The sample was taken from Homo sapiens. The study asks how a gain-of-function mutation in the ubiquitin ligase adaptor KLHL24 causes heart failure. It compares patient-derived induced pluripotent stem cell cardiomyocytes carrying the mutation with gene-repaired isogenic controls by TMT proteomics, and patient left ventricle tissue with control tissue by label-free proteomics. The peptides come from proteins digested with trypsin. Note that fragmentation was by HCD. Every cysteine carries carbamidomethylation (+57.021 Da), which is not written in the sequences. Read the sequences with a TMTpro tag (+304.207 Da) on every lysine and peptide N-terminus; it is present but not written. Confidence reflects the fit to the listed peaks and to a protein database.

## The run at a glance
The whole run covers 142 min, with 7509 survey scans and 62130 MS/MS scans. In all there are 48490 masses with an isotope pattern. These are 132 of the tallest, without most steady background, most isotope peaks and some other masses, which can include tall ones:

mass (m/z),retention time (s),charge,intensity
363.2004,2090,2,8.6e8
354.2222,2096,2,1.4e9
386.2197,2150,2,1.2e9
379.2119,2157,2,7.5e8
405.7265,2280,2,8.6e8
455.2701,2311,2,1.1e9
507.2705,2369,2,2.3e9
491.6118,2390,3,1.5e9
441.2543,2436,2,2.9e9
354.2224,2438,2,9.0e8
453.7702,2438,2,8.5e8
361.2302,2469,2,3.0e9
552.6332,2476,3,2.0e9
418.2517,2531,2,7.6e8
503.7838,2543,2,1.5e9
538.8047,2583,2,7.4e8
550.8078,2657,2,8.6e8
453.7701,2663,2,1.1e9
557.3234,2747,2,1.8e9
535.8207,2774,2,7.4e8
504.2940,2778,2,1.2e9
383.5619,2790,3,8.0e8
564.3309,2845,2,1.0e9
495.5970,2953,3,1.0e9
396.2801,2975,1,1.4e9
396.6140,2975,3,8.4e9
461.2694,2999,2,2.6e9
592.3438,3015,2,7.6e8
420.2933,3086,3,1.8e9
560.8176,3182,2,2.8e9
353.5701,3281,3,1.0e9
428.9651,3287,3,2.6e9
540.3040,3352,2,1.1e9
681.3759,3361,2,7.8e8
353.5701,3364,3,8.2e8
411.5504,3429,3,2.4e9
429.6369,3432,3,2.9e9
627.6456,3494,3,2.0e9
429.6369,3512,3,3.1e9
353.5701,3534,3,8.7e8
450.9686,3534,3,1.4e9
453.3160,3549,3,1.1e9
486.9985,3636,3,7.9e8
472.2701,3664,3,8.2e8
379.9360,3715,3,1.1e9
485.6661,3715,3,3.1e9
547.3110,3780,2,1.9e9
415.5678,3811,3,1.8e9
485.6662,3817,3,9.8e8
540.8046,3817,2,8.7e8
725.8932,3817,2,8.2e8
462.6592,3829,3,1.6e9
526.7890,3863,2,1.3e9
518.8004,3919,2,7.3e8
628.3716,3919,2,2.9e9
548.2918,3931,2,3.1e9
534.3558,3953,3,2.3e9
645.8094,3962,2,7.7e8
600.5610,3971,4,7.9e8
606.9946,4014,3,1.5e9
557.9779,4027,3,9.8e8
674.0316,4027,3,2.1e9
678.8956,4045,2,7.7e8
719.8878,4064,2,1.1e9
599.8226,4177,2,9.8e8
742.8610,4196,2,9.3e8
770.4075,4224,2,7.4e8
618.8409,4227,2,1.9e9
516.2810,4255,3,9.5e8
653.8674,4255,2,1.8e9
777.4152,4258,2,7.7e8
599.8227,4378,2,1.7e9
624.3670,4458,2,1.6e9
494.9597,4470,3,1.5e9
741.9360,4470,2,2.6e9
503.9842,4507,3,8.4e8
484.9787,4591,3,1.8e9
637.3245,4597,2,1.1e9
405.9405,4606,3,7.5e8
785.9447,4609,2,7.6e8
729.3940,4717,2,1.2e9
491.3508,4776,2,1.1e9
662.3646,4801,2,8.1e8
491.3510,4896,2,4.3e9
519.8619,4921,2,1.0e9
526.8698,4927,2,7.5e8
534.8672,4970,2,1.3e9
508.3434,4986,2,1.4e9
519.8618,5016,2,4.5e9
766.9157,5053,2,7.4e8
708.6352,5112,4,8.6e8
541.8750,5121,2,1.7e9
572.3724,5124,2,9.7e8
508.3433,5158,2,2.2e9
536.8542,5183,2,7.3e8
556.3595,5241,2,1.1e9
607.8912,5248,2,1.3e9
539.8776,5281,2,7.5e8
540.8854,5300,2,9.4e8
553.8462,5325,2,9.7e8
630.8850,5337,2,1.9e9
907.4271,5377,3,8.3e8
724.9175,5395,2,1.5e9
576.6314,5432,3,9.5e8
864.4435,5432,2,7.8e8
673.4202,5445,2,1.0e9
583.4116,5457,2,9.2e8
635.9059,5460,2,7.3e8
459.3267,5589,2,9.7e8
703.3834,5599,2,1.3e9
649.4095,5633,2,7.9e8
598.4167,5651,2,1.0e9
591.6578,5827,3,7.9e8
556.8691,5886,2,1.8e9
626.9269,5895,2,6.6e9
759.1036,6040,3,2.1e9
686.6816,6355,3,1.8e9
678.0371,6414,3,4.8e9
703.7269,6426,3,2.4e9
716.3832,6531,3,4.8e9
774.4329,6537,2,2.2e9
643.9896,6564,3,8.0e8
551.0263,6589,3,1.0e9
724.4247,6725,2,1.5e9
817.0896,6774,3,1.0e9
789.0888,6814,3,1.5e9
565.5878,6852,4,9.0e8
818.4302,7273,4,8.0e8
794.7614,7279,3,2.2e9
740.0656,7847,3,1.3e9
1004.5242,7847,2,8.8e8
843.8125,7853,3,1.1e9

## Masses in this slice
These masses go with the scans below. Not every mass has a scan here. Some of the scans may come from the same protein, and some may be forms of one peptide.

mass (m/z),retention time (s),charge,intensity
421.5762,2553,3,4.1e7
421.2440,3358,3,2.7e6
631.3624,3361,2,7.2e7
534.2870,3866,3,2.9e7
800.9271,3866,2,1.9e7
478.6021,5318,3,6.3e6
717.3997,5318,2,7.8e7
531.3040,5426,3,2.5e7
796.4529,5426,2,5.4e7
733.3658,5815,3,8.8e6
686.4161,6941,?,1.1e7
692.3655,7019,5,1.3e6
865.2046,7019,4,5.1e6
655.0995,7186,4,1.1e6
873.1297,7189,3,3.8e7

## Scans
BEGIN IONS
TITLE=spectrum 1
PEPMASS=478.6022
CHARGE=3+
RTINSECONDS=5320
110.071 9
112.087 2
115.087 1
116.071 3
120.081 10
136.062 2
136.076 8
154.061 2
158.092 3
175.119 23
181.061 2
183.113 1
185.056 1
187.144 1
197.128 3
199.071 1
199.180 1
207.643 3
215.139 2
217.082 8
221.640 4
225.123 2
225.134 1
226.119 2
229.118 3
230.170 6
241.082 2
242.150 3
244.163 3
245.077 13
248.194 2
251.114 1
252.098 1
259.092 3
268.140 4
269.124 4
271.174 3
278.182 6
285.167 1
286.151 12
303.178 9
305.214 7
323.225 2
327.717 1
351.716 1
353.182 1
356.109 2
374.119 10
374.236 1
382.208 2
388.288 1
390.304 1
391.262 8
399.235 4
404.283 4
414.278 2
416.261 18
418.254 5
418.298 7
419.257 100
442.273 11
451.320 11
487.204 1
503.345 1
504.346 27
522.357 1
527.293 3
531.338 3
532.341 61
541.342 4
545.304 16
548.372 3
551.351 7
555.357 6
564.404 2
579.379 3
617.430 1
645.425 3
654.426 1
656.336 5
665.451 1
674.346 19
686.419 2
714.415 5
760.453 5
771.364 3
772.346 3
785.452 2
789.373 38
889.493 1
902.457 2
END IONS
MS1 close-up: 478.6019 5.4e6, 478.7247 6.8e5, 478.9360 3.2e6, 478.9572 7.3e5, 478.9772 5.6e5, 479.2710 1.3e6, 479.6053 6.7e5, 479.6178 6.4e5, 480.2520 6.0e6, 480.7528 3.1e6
Fragment assignments:
  419.257 b1
  532.341 b2
  789.373 y6
  504.346 a2
  175.119 y1
  674.346 y5
  416.261 y3
  545.304 y4
  245.077 int. DE
  286.151 y2-NH3
  374.119 int. DEE
  303.178 y2
  217.082 int. DE-CO
  391.262 a1
  305.214 whole tag
  760.453 b4
  656.336 y5-H2O
  399.235 y3-NH3
  242.150 int. LQ
  645.425 b3
  158.092 y1-NH3
  527.293 y4-H2O
  229.118 int. LD
  771.364 y6-H2O
  772.346 y6-NH3
  259.092 int. EE
  112.087 immonium R-NH3
  902.457 y7
  356.109 int. DEE-H2O
  241.082 int. EE-H2O
  487.204 int. LDEE
  617.430 a3
  889.493 b5
  285.167 y2-H2O
What it could be: {"NLLDEELQR": "99%"}
Protein: Plectin (PLEC, Q15149)

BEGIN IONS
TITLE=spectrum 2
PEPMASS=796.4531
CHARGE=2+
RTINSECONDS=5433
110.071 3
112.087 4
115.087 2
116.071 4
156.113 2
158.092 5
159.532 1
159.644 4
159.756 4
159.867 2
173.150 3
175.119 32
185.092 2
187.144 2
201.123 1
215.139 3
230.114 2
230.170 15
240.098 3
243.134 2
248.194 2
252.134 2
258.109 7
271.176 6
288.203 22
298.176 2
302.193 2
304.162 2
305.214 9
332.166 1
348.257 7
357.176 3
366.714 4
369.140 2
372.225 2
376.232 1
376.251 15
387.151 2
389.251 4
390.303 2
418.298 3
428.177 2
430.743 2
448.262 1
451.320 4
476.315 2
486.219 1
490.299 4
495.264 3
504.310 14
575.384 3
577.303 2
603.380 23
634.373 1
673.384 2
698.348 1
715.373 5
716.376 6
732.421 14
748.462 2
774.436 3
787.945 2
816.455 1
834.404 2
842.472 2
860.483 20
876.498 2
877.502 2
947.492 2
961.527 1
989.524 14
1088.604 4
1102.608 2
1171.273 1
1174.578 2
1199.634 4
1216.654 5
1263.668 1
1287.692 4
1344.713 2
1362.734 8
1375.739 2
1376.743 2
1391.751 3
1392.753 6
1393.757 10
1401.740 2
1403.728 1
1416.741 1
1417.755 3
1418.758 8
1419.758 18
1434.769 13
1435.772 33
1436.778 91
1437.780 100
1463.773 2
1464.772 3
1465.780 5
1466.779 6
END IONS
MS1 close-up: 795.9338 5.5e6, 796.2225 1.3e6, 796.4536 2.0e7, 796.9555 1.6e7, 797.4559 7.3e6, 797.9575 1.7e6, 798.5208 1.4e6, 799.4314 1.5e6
Fragment assignments:
  175.119 y1
  603.380 b3
  288.203 y2
  860.483 b5
  376.251 b1
  732.421 b4
  989.524 b6
  504.310 b2
  305.214 whole tag
  348.257 a1
  271.176 y2-NH3
  1216.654 y10
  158.092 y1-NH3
  1088.604 y9
  389.251 y3
  1199.634 y10-NH3
  490.299 y4
  112.087 immonium R-NH3
  366.714 y6 2+
  357.176 int. QVE
  575.384 a3
  495.264 y8 2+
  476.315 a2
  1102.608 b7
  372.225 y3-NH3
  369.140 int. EQE-H2O
  387.151 int. EQE
  302.193 y5 2+
  787.945 prec-NH3 2+
  430.743 y7 2+
  842.472 b5-H2O
  486.219 int. VEQE
  961.527 a6
What it could be: {"AQVEQELTTLR": "99%"}
Protein: Plectin (PLEC, Q15149)

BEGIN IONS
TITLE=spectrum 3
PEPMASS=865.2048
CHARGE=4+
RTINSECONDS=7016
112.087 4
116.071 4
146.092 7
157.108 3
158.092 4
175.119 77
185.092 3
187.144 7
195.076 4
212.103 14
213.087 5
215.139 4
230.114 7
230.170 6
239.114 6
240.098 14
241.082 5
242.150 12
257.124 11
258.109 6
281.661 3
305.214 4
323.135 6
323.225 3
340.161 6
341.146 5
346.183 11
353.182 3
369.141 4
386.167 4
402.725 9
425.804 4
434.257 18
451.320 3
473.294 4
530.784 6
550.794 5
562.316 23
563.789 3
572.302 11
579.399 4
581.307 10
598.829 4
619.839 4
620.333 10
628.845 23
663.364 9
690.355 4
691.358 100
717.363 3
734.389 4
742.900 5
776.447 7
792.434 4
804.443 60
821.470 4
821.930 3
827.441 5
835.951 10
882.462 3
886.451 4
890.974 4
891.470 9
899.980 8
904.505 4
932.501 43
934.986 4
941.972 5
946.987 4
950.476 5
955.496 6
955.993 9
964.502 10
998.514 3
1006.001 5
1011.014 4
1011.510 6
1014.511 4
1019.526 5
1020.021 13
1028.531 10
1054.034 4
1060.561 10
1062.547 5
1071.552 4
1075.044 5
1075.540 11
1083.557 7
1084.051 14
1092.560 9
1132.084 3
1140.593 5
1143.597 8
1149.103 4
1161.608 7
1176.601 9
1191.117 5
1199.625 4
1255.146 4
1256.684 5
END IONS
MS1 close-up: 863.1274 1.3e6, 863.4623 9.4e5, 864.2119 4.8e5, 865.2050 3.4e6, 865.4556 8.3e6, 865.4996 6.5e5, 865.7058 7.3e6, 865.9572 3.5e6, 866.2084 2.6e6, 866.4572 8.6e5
Fragment assignments:
  691.358 b3
  175.119 y1
  804.443 b4
  932.501 b5
  628.845 y11 2+
  562.316 b2
  434.257 b1
  212.103 int. QT-H2O
  240.098 int. QE-H2O
  1084.051 y19-NH3 2+
  1020.021 y18-NH3 2+
  242.150 int. LQ
  257.124 int. QQ
  620.333 y11-NH3 2+
  1060.561 b6
  964.502 y17 2+
  1028.531 y18 2+
  835.951 y15 2+
  891.470 y16-NH3 2+
  955.993 y17-NH3 2+
  663.364 a3
  1092.560 y19 2+
  899.980 y16 2+
  1143.597 b7-H2O
  187.144 int. TL-CO
  1161.608 b7
  230.114 int. QT
  1083.557 y19-H2O 2+
  776.447 a4
  955.496 y17-H2O 2+
  258.109 int. QE
  1140.593 y20-NH3 2+
  827.441 y15-NH3 2+
  742.900 y13 2+
  1256.684 y11
  1191.117 y21-NH3 2+
  1019.526 y18-H2O 2+
  1149.103 y20 2+
  904.505 a5
  112.087 immonium R-NH3
  473.294 y4
  1199.625 y21 2+
  386.167 int. QQE
  305.214 whole tag
  890.974 y16-H2O 2+
  1255.146 y22-NH3 2+
  734.389 y13-NH3 2+
  792.434 y14 2+
  158.092 y1-NH3
  215.139 int. TL
  619.839 y11-H2O 2+
  998.514 y9-NH3
  157.108 y1-H2O
What it could be: {"EQELQQTLQQEQSVLDQLRGEAEAARR": "99%"}
Protein: Plectin (PLEC, Q15149)

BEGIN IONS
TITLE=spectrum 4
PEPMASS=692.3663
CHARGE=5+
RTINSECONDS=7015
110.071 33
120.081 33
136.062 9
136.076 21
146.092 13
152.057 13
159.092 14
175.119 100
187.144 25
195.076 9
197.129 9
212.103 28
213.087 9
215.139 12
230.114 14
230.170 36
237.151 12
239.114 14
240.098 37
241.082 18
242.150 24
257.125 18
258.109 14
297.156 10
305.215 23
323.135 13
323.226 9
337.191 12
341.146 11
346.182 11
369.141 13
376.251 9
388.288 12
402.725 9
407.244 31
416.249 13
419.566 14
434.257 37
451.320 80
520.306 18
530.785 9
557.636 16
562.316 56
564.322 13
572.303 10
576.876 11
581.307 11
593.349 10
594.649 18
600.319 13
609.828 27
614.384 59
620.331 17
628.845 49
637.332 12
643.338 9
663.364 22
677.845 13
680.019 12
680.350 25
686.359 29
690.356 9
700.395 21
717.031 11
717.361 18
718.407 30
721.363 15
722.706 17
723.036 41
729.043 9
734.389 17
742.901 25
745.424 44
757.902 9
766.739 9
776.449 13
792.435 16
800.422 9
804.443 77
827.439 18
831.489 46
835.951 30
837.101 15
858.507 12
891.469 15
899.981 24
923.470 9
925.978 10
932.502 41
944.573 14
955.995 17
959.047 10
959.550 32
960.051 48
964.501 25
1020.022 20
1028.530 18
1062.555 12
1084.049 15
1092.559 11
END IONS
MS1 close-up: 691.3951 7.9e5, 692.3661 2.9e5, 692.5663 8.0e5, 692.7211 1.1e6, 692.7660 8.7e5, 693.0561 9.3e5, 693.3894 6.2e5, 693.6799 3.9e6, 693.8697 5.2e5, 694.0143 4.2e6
Same neutral mass as scan 3, at another charge and at about the same time. Shared peaks include that scan's y11 2+, y13 2+, y14 2+, y15 2+, y16 2+, y17 2+, y18 2+ and y19 2+.
Fragment assignments:
  175.119 y1
  804.443 b4
  562.316 b2
  628.845 y11 2+
  932.502 b5
  434.257 b1
  240.098 int. GEA-H2O
  835.951 y15 2+
  686.359 y12 2+
  742.901 y13 2+
  964.501 y17 2+
  899.981 y16 2+
  305.215 whole tag
  663.364 a3
  1020.022 y18-NH3 2+
  827.439 y15-NH3 2+
  1028.530 y18 2+
  955.995 y17-NH3 2+
  620.331 y11-NH3 2+
  734.389 y13-NH3 2+
  557.636 y15 3+
  792.435 y14 2+
  891.469 y16-NH3 2+
  1084.049 y19-NH3 2+
  419.566 y11 3+
  258.109 int. GEA
  776.449 a4
  600.319 y16 3+
  677.845 y12-NH3 2+
  337.191 y6 2+
  237.151 y4 2+
  1092.559 y19 2+
  643.338 y17 3+
What it could be: {"EQELQQTLQQEQSVLDQLRGEAEAARR": "99%"}
Protein: Plectin (PLEC, Q15149)
Likely also present: AGSPTLLNCLMYK (3+, m/z 692.72): y1 451.320, b3 520.306, y2 614.384, b5 718.407, y3 745.424, b6 831.489, y4 858.507, b7 944.573

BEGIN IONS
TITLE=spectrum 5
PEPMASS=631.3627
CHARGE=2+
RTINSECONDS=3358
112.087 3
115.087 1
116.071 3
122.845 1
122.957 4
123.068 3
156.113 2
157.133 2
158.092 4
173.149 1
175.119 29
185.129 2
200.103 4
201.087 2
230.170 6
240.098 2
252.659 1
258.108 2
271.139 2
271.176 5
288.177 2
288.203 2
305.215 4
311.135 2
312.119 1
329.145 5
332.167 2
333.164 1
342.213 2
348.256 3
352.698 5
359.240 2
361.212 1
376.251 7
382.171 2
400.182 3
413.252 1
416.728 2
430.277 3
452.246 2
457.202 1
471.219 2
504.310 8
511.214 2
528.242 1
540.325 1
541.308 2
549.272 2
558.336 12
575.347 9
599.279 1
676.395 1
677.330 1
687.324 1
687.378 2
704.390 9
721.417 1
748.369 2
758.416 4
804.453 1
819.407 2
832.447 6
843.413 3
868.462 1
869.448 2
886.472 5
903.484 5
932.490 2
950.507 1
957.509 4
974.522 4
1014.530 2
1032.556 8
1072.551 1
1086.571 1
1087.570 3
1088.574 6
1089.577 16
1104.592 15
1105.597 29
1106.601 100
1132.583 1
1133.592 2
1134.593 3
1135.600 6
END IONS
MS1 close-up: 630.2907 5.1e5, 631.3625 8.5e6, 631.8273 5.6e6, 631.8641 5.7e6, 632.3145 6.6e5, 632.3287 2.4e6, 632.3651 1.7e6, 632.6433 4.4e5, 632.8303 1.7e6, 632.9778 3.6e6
Fragment assignments:
  175.119 y1
  558.336 y5
  704.390 b4
  575.347 b3
  504.310 b2
  376.251 b1
  832.447 b5
  903.484 b6
  271.176 y2-NH3
  329.145 int. QAE
  886.472 y8
  158.092 y1-NH3
  758.416 y7
  974.522 b7
  305.215 whole tag
  348.256 a1
  400.182 int. AEQA
  112.087 immonium R-NH3
  430.277 y4
  342.213 y3-NH3
  271.139 int. QAA
  359.240 y3
  288.203 y2
  687.378 y6
  541.308 y5-NH3
  311.135 int. QAE-H2O
  869.448 y8-NH3
  457.202 int. QAEQ
  413.252 y4-NH3
  868.462 y8-H2O
  676.395 a4
  804.453 a5
What it could be: {"AQAEQAALR": "99%"}
Protein: Plectin (PLEC, Q15149)

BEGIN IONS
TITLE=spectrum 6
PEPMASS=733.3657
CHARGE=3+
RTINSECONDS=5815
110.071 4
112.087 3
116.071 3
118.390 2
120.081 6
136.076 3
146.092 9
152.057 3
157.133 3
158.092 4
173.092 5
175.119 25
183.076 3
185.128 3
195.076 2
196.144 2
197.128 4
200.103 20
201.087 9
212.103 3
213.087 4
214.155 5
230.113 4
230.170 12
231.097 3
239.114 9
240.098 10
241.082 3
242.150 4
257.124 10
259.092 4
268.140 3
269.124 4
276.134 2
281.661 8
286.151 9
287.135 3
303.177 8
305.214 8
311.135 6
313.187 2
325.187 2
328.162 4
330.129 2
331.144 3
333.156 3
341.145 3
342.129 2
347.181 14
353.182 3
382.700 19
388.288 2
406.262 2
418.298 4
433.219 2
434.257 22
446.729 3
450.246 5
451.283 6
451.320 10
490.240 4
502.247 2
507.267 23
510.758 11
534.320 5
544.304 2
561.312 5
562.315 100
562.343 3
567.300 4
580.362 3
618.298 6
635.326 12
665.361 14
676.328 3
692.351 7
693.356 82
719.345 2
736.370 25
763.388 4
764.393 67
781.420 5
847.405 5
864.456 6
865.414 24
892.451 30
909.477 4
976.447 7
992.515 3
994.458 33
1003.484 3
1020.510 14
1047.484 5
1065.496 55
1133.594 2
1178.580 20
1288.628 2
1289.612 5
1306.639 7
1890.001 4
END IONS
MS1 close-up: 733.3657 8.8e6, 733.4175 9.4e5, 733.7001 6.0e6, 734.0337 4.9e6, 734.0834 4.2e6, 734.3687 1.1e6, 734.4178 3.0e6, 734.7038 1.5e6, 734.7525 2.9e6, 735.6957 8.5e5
Fragment assignments:
  562.315 b2
  693.356 b3
  764.393 b4
  1065.496 y9
  994.458 y8
  892.451 b5
  736.370 y6
  175.119 y1
  865.414 y7
  507.267 y4
  434.257 b1
  200.103 int. AQ
  1178.580 y10
  665.361 a3
  1020.510 b6
  635.326 y5
  257.124 int. QQ
  201.087 int. AE
  286.151 y2-NH3
  305.214 whole tag
  303.177 y2
  976.447 y8-H2O
  1306.639 y11
  120.081 immonium F
  618.298 y5-NH3
  864.456 a5
  534.320 a2
  173.092 int. AE-CO
  1047.484 y9-H2O
  847.405 y7-H2O
  1289.612 y11-NH3
  214.155 int. QL-CO
  450.246 y3
  213.087 int. ET-H2O
  158.092 y1-NH3
  242.150 int. QL
  230.113 int. TQ
  490.240 y4-NH3
  269.124 int. TQG-H2O
  328.162 int. AQQ
  259.092 int. EE
  676.328 b3-NH3
  157.133 int. LA-CO
  185.128 int. LA
  333.156 int. QGF
  112.087 immonium R-NH3
  1003.484 b6-NH3
  183.076 int. AE-H2O
  241.082 int. EE-H2O
  287.135 int. TQG
  212.103 int. TQ-H2O
  231.097 int. ET
  992.515 a6
  331.144 int. QMA
  406.262 a1
  1133.594 b7
  544.304 b2-H2O
  276.134 int. FQ
  313.187 int. QLA
  1288.628 y11-H2O
  719.345 y6-NH3
  330.129 int. AEE
What it could be: {"EQMAQQLAEETQGFQR": "99%"}
Protein: Plectin (PLEC, Q15149)

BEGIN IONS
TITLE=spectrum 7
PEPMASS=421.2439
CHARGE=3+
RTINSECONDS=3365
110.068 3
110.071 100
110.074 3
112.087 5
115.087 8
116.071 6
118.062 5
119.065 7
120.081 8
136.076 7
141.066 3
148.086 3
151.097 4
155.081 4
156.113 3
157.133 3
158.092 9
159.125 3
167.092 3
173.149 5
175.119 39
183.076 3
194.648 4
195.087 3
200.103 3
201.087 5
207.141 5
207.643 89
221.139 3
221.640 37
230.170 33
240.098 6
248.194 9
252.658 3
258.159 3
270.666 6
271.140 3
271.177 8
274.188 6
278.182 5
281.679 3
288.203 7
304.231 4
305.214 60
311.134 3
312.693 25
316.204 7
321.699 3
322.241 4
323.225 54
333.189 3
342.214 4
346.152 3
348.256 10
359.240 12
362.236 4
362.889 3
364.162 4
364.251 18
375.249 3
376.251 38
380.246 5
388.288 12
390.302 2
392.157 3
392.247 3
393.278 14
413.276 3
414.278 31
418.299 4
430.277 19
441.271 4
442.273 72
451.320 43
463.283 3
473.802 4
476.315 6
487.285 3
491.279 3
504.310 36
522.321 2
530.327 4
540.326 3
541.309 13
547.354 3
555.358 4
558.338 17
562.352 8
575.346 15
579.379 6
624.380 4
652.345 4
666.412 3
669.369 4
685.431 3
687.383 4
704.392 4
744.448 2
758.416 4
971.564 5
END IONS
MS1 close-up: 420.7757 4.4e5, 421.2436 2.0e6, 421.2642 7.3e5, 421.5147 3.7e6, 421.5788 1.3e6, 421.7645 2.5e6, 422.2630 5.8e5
The same neutral mass as scan 5, in a different charge state and at about the same time. Shared peaks include that scan's b4, y1, y2, y3, y4, y5, y6 and y7.
Fragment assignments:
  305.214 whole tag
  175.119 y1
  376.251 b1
  504.310 b2
  430.277 y4
  558.338 y5
  575.346 b3
  541.309 y5-NH3
  359.240 y3
  348.256 a1
  158.092 y1-NH3
  271.177 y2-NH3
  288.203 y2
  476.315 a2
  112.087 immonium R-NH3
  342.214 y3-NH3
  758.416 y7
  669.369 y6-H2O
  687.383 y6
  704.392 b4
  271.140 int. QAA
  547.354 a3
  487.285 b2-NH3
What it could be: {"AQAEQAALR": "99%"}
Protein: Plectin (PLEC, Q15149)

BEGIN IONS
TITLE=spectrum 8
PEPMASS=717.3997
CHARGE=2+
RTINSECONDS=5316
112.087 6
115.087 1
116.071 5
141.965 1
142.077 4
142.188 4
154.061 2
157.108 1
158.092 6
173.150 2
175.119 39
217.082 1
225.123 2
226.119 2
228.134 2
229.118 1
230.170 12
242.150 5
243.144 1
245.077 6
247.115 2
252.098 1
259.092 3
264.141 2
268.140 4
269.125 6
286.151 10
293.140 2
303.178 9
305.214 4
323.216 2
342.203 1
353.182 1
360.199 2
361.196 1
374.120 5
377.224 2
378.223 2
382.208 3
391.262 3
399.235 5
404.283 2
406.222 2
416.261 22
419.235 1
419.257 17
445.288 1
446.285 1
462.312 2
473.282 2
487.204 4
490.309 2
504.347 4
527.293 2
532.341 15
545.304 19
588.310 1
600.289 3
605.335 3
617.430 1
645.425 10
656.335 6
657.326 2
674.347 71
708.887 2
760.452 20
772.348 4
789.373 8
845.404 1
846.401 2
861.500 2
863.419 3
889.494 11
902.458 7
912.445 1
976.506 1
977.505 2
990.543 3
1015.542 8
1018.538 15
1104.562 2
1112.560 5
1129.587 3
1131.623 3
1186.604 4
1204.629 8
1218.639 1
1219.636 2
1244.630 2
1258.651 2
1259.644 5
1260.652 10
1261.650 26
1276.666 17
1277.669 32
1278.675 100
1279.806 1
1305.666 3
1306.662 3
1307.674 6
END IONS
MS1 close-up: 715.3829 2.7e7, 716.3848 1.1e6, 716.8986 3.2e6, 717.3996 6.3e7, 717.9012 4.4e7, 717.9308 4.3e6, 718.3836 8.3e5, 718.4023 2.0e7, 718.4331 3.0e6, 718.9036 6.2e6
The same neutral mass as scan 1, in a different charge state and at about the same time. Recurring here: that scan's b5, y1, y2, y3, y4, y5, y6 and y7.
Fragment assignments:
  674.347 y5
  175.119 y1
  416.261 y3
  760.452 b4
  545.304 y4
  419.257 b1
  1018.538 b6
  532.341 b2
  889.494 b5
  286.151 y2-NH3
  645.425 b3
  303.178 y2
  789.373 y6
  1015.542 y8
  902.458 y7
  158.092 y1-NH3
  245.077 int. DE
  112.087 immonium R-NH3
  656.335 y5-H2O
  374.120 int. DEE
  399.235 y3-NH3
  242.150 int. LQ
  772.348 y6-NH3
  504.347 a2
  305.214 whole tag
  487.204 int. LDEE
  990.543 a6
  1131.623 b7
  259.092 int. EE
  391.262 a1
  657.326 y5-NH3
  708.887 prec-NH3 2+
  527.293 y4-H2O
  861.500 a5
  229.118 int. LD
  617.430 a3
  217.082 int. DE-CO
  342.203 int. LLD
  157.108 y1-H2O
What it could be: {"NLLDEELQR": "99%"}
Protein: Plectin (PLEC, Q15149)

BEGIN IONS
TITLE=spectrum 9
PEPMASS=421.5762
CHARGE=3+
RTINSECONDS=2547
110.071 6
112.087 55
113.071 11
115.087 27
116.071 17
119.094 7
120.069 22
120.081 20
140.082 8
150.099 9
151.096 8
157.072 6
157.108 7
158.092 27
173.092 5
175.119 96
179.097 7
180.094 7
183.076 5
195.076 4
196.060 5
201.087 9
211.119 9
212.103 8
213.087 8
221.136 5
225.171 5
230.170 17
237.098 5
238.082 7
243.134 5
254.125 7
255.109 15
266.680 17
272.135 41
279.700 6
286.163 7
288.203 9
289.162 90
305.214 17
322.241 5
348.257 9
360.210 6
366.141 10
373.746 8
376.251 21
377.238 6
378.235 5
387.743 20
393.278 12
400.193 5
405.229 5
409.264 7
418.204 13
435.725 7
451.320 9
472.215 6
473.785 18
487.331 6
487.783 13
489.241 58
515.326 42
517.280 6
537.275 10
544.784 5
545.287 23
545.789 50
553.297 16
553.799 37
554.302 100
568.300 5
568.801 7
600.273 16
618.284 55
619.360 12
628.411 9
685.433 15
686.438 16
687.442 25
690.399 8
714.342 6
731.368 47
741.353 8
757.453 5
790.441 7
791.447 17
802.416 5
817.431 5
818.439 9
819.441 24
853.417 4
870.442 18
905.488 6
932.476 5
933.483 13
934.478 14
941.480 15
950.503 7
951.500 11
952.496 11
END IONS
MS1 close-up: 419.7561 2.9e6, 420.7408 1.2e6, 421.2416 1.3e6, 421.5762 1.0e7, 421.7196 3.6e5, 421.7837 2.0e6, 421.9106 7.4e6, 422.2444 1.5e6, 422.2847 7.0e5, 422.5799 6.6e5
Fragment assignments:
  175.119 y1
  289.162 y2
  489.241 y4
  112.087 immonium R-NH3
  618.284 y5
  731.368 y6
  515.326 b2-NH3
  272.135 y2-NH3
  158.092 y1-NH3
  376.251 b1
  387.743 b4 2+
  870.442 y7-NH3
  266.680 b2 2+
  305.214 whole tag
  600.273 y5-H2O
  487.783 b6 2+
  418.204 y3
  628.411 b3-NH3
  348.257 a1
  157.108 y1-H2O
  435.725 y7-NH3 2+
  714.342 y6-NH3
  472.215 y4-NH3
  400.193 y3-H2O
  757.453 b4-NH3
What it could be: {"ARIEAENR": "99%"}
Protein: Plectin (PLEC, Q15149)

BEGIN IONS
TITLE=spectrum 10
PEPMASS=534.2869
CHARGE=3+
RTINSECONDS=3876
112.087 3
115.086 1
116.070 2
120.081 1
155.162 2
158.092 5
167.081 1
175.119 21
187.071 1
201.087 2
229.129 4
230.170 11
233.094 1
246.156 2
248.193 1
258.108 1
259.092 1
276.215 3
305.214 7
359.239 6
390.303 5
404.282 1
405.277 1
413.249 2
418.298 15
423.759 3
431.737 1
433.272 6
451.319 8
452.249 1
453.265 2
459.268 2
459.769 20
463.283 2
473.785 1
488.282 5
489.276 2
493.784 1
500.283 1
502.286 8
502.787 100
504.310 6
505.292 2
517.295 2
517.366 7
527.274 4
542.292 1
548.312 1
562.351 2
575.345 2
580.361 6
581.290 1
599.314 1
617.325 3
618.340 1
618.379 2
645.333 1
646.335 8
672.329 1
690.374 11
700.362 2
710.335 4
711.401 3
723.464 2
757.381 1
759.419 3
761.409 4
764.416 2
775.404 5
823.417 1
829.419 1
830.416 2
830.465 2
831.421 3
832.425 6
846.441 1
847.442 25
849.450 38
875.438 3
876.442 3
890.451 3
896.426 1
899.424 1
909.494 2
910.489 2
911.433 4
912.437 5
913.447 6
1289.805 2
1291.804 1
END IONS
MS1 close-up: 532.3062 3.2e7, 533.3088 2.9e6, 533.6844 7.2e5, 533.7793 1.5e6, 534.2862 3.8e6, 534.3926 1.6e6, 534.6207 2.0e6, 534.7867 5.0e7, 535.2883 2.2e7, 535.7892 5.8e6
Fragment assignments:
  690.374 b4
  451.319 y1
  305.214 whole tag
  504.310 b2
  580.361 y2
  433.272 b1
  761.409 b5
  890.451 b6
  711.401 y3
  575.345 b3
  562.351 y2-H2O
  405.277 a1
  823.417 y4-NH3
What it could be: {"QAADAEMEK": "90%"}
Protein: Plectin (PLEC, Q15149)

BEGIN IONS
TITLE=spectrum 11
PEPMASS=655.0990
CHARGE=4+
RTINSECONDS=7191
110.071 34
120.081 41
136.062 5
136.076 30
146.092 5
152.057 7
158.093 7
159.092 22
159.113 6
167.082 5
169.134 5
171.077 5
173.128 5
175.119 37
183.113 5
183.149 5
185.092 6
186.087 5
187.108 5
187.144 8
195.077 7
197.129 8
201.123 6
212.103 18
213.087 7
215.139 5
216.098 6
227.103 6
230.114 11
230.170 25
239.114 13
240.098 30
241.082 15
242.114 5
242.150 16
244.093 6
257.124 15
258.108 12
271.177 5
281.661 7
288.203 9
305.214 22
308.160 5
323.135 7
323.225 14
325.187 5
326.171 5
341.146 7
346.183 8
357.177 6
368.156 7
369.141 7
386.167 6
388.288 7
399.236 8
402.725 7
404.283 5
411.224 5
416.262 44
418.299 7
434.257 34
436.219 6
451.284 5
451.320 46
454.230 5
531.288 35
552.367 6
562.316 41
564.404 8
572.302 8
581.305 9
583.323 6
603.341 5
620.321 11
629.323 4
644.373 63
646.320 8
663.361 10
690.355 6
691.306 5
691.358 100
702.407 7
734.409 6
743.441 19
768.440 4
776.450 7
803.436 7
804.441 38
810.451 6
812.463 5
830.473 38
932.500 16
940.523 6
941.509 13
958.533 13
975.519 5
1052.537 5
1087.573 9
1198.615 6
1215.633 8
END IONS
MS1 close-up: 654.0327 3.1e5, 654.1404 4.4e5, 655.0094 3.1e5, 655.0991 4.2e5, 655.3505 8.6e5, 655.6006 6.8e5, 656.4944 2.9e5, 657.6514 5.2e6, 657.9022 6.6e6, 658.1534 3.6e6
Relative to scan 3, this peptide measures about 840.42 Da lighter. Recurring here: that scan's b1, b2, b3, b4, b5 and y1. Shifted by that mass: scan 3's y11 to 416.262 (y3 here).
Fragment assignments:
  691.358 b3
  644.373 y5
  416.262 y3
  562.316 b2
  804.441 b4
  830.473 y7
  175.119 y1
  531.288 y4
  434.257 b1
  240.098 int. QE-H2O
  305.214 whole tag
  743.441 y6
  212.103 int. QT-H2O
  932.500 b5
  242.150 int. LQ
  257.124 int. QQ
  941.509 y8-NH3
  958.533 y8
  258.108 int. QE
  230.114 int. QT
  663.361 a3
  1087.573 y9
  288.203 y2
  1215.633 y10
  197.129 int. TL-H2O
  187.144 int. TL-CO
  399.236 y3-NH3
  158.093 y1-NH3
  368.156 int. QQE-H2O
  776.450 a4
  244.093 int. DQ
  386.167 int. QQE
  357.177 int. LDQ
  216.098 int. QS
  159.113 int. SV-CO
  940.523 y8-H2O
  1198.615 y10-NH3
  215.139 int. TL
  187.108 int. SV
  812.463 y7-H2O
  271.177 y2-NH3
What it could be: {"EQELQQTLQQEQSVLDQLR": "99%"}
Protein: Plectin (PLEC, Q15149)

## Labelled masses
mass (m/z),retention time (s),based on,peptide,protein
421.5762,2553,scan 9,ARIEAENR,PLEC
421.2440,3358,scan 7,AQAEQAALR,PLEC
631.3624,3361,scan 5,AQAEQAALR,PLEC
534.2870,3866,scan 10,QAADAEMEK,PLEC
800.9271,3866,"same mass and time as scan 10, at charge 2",QAADAEMEK,PLEC
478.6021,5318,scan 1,NLLDEELQR,PLEC
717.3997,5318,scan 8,NLLDEELQR,PLEC
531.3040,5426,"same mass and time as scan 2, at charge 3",AQVEQELTTLR,PLEC
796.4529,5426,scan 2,AQVEQELTTLR,PLEC
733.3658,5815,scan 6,EQMAQQLAEETQGFQR,PLEC
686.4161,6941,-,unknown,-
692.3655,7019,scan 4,EQELQQTLQQEQSVLDQLRGEAEAARR,PLEC
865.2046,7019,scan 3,EQELQQTLQQEQSVLDQLRGEAEAARR,PLEC
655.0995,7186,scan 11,EQELQQTLQQEQSVLDQLR,PLEC
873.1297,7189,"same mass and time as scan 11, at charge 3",EQELQQTLQQEQSVLDQLR,PLEC

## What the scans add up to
- Scans 1, 2, 3, 4, 5, 6, 7, 8, 9, 10 and 11: 8 peptides of Plectin (PLEC, Q15149). These scans cover residues 2199-2225, 2287-2295, 2298-2306, 2319-2329, 2340-2348, 2382-2389 and 2488-2503 of its 4684 residues.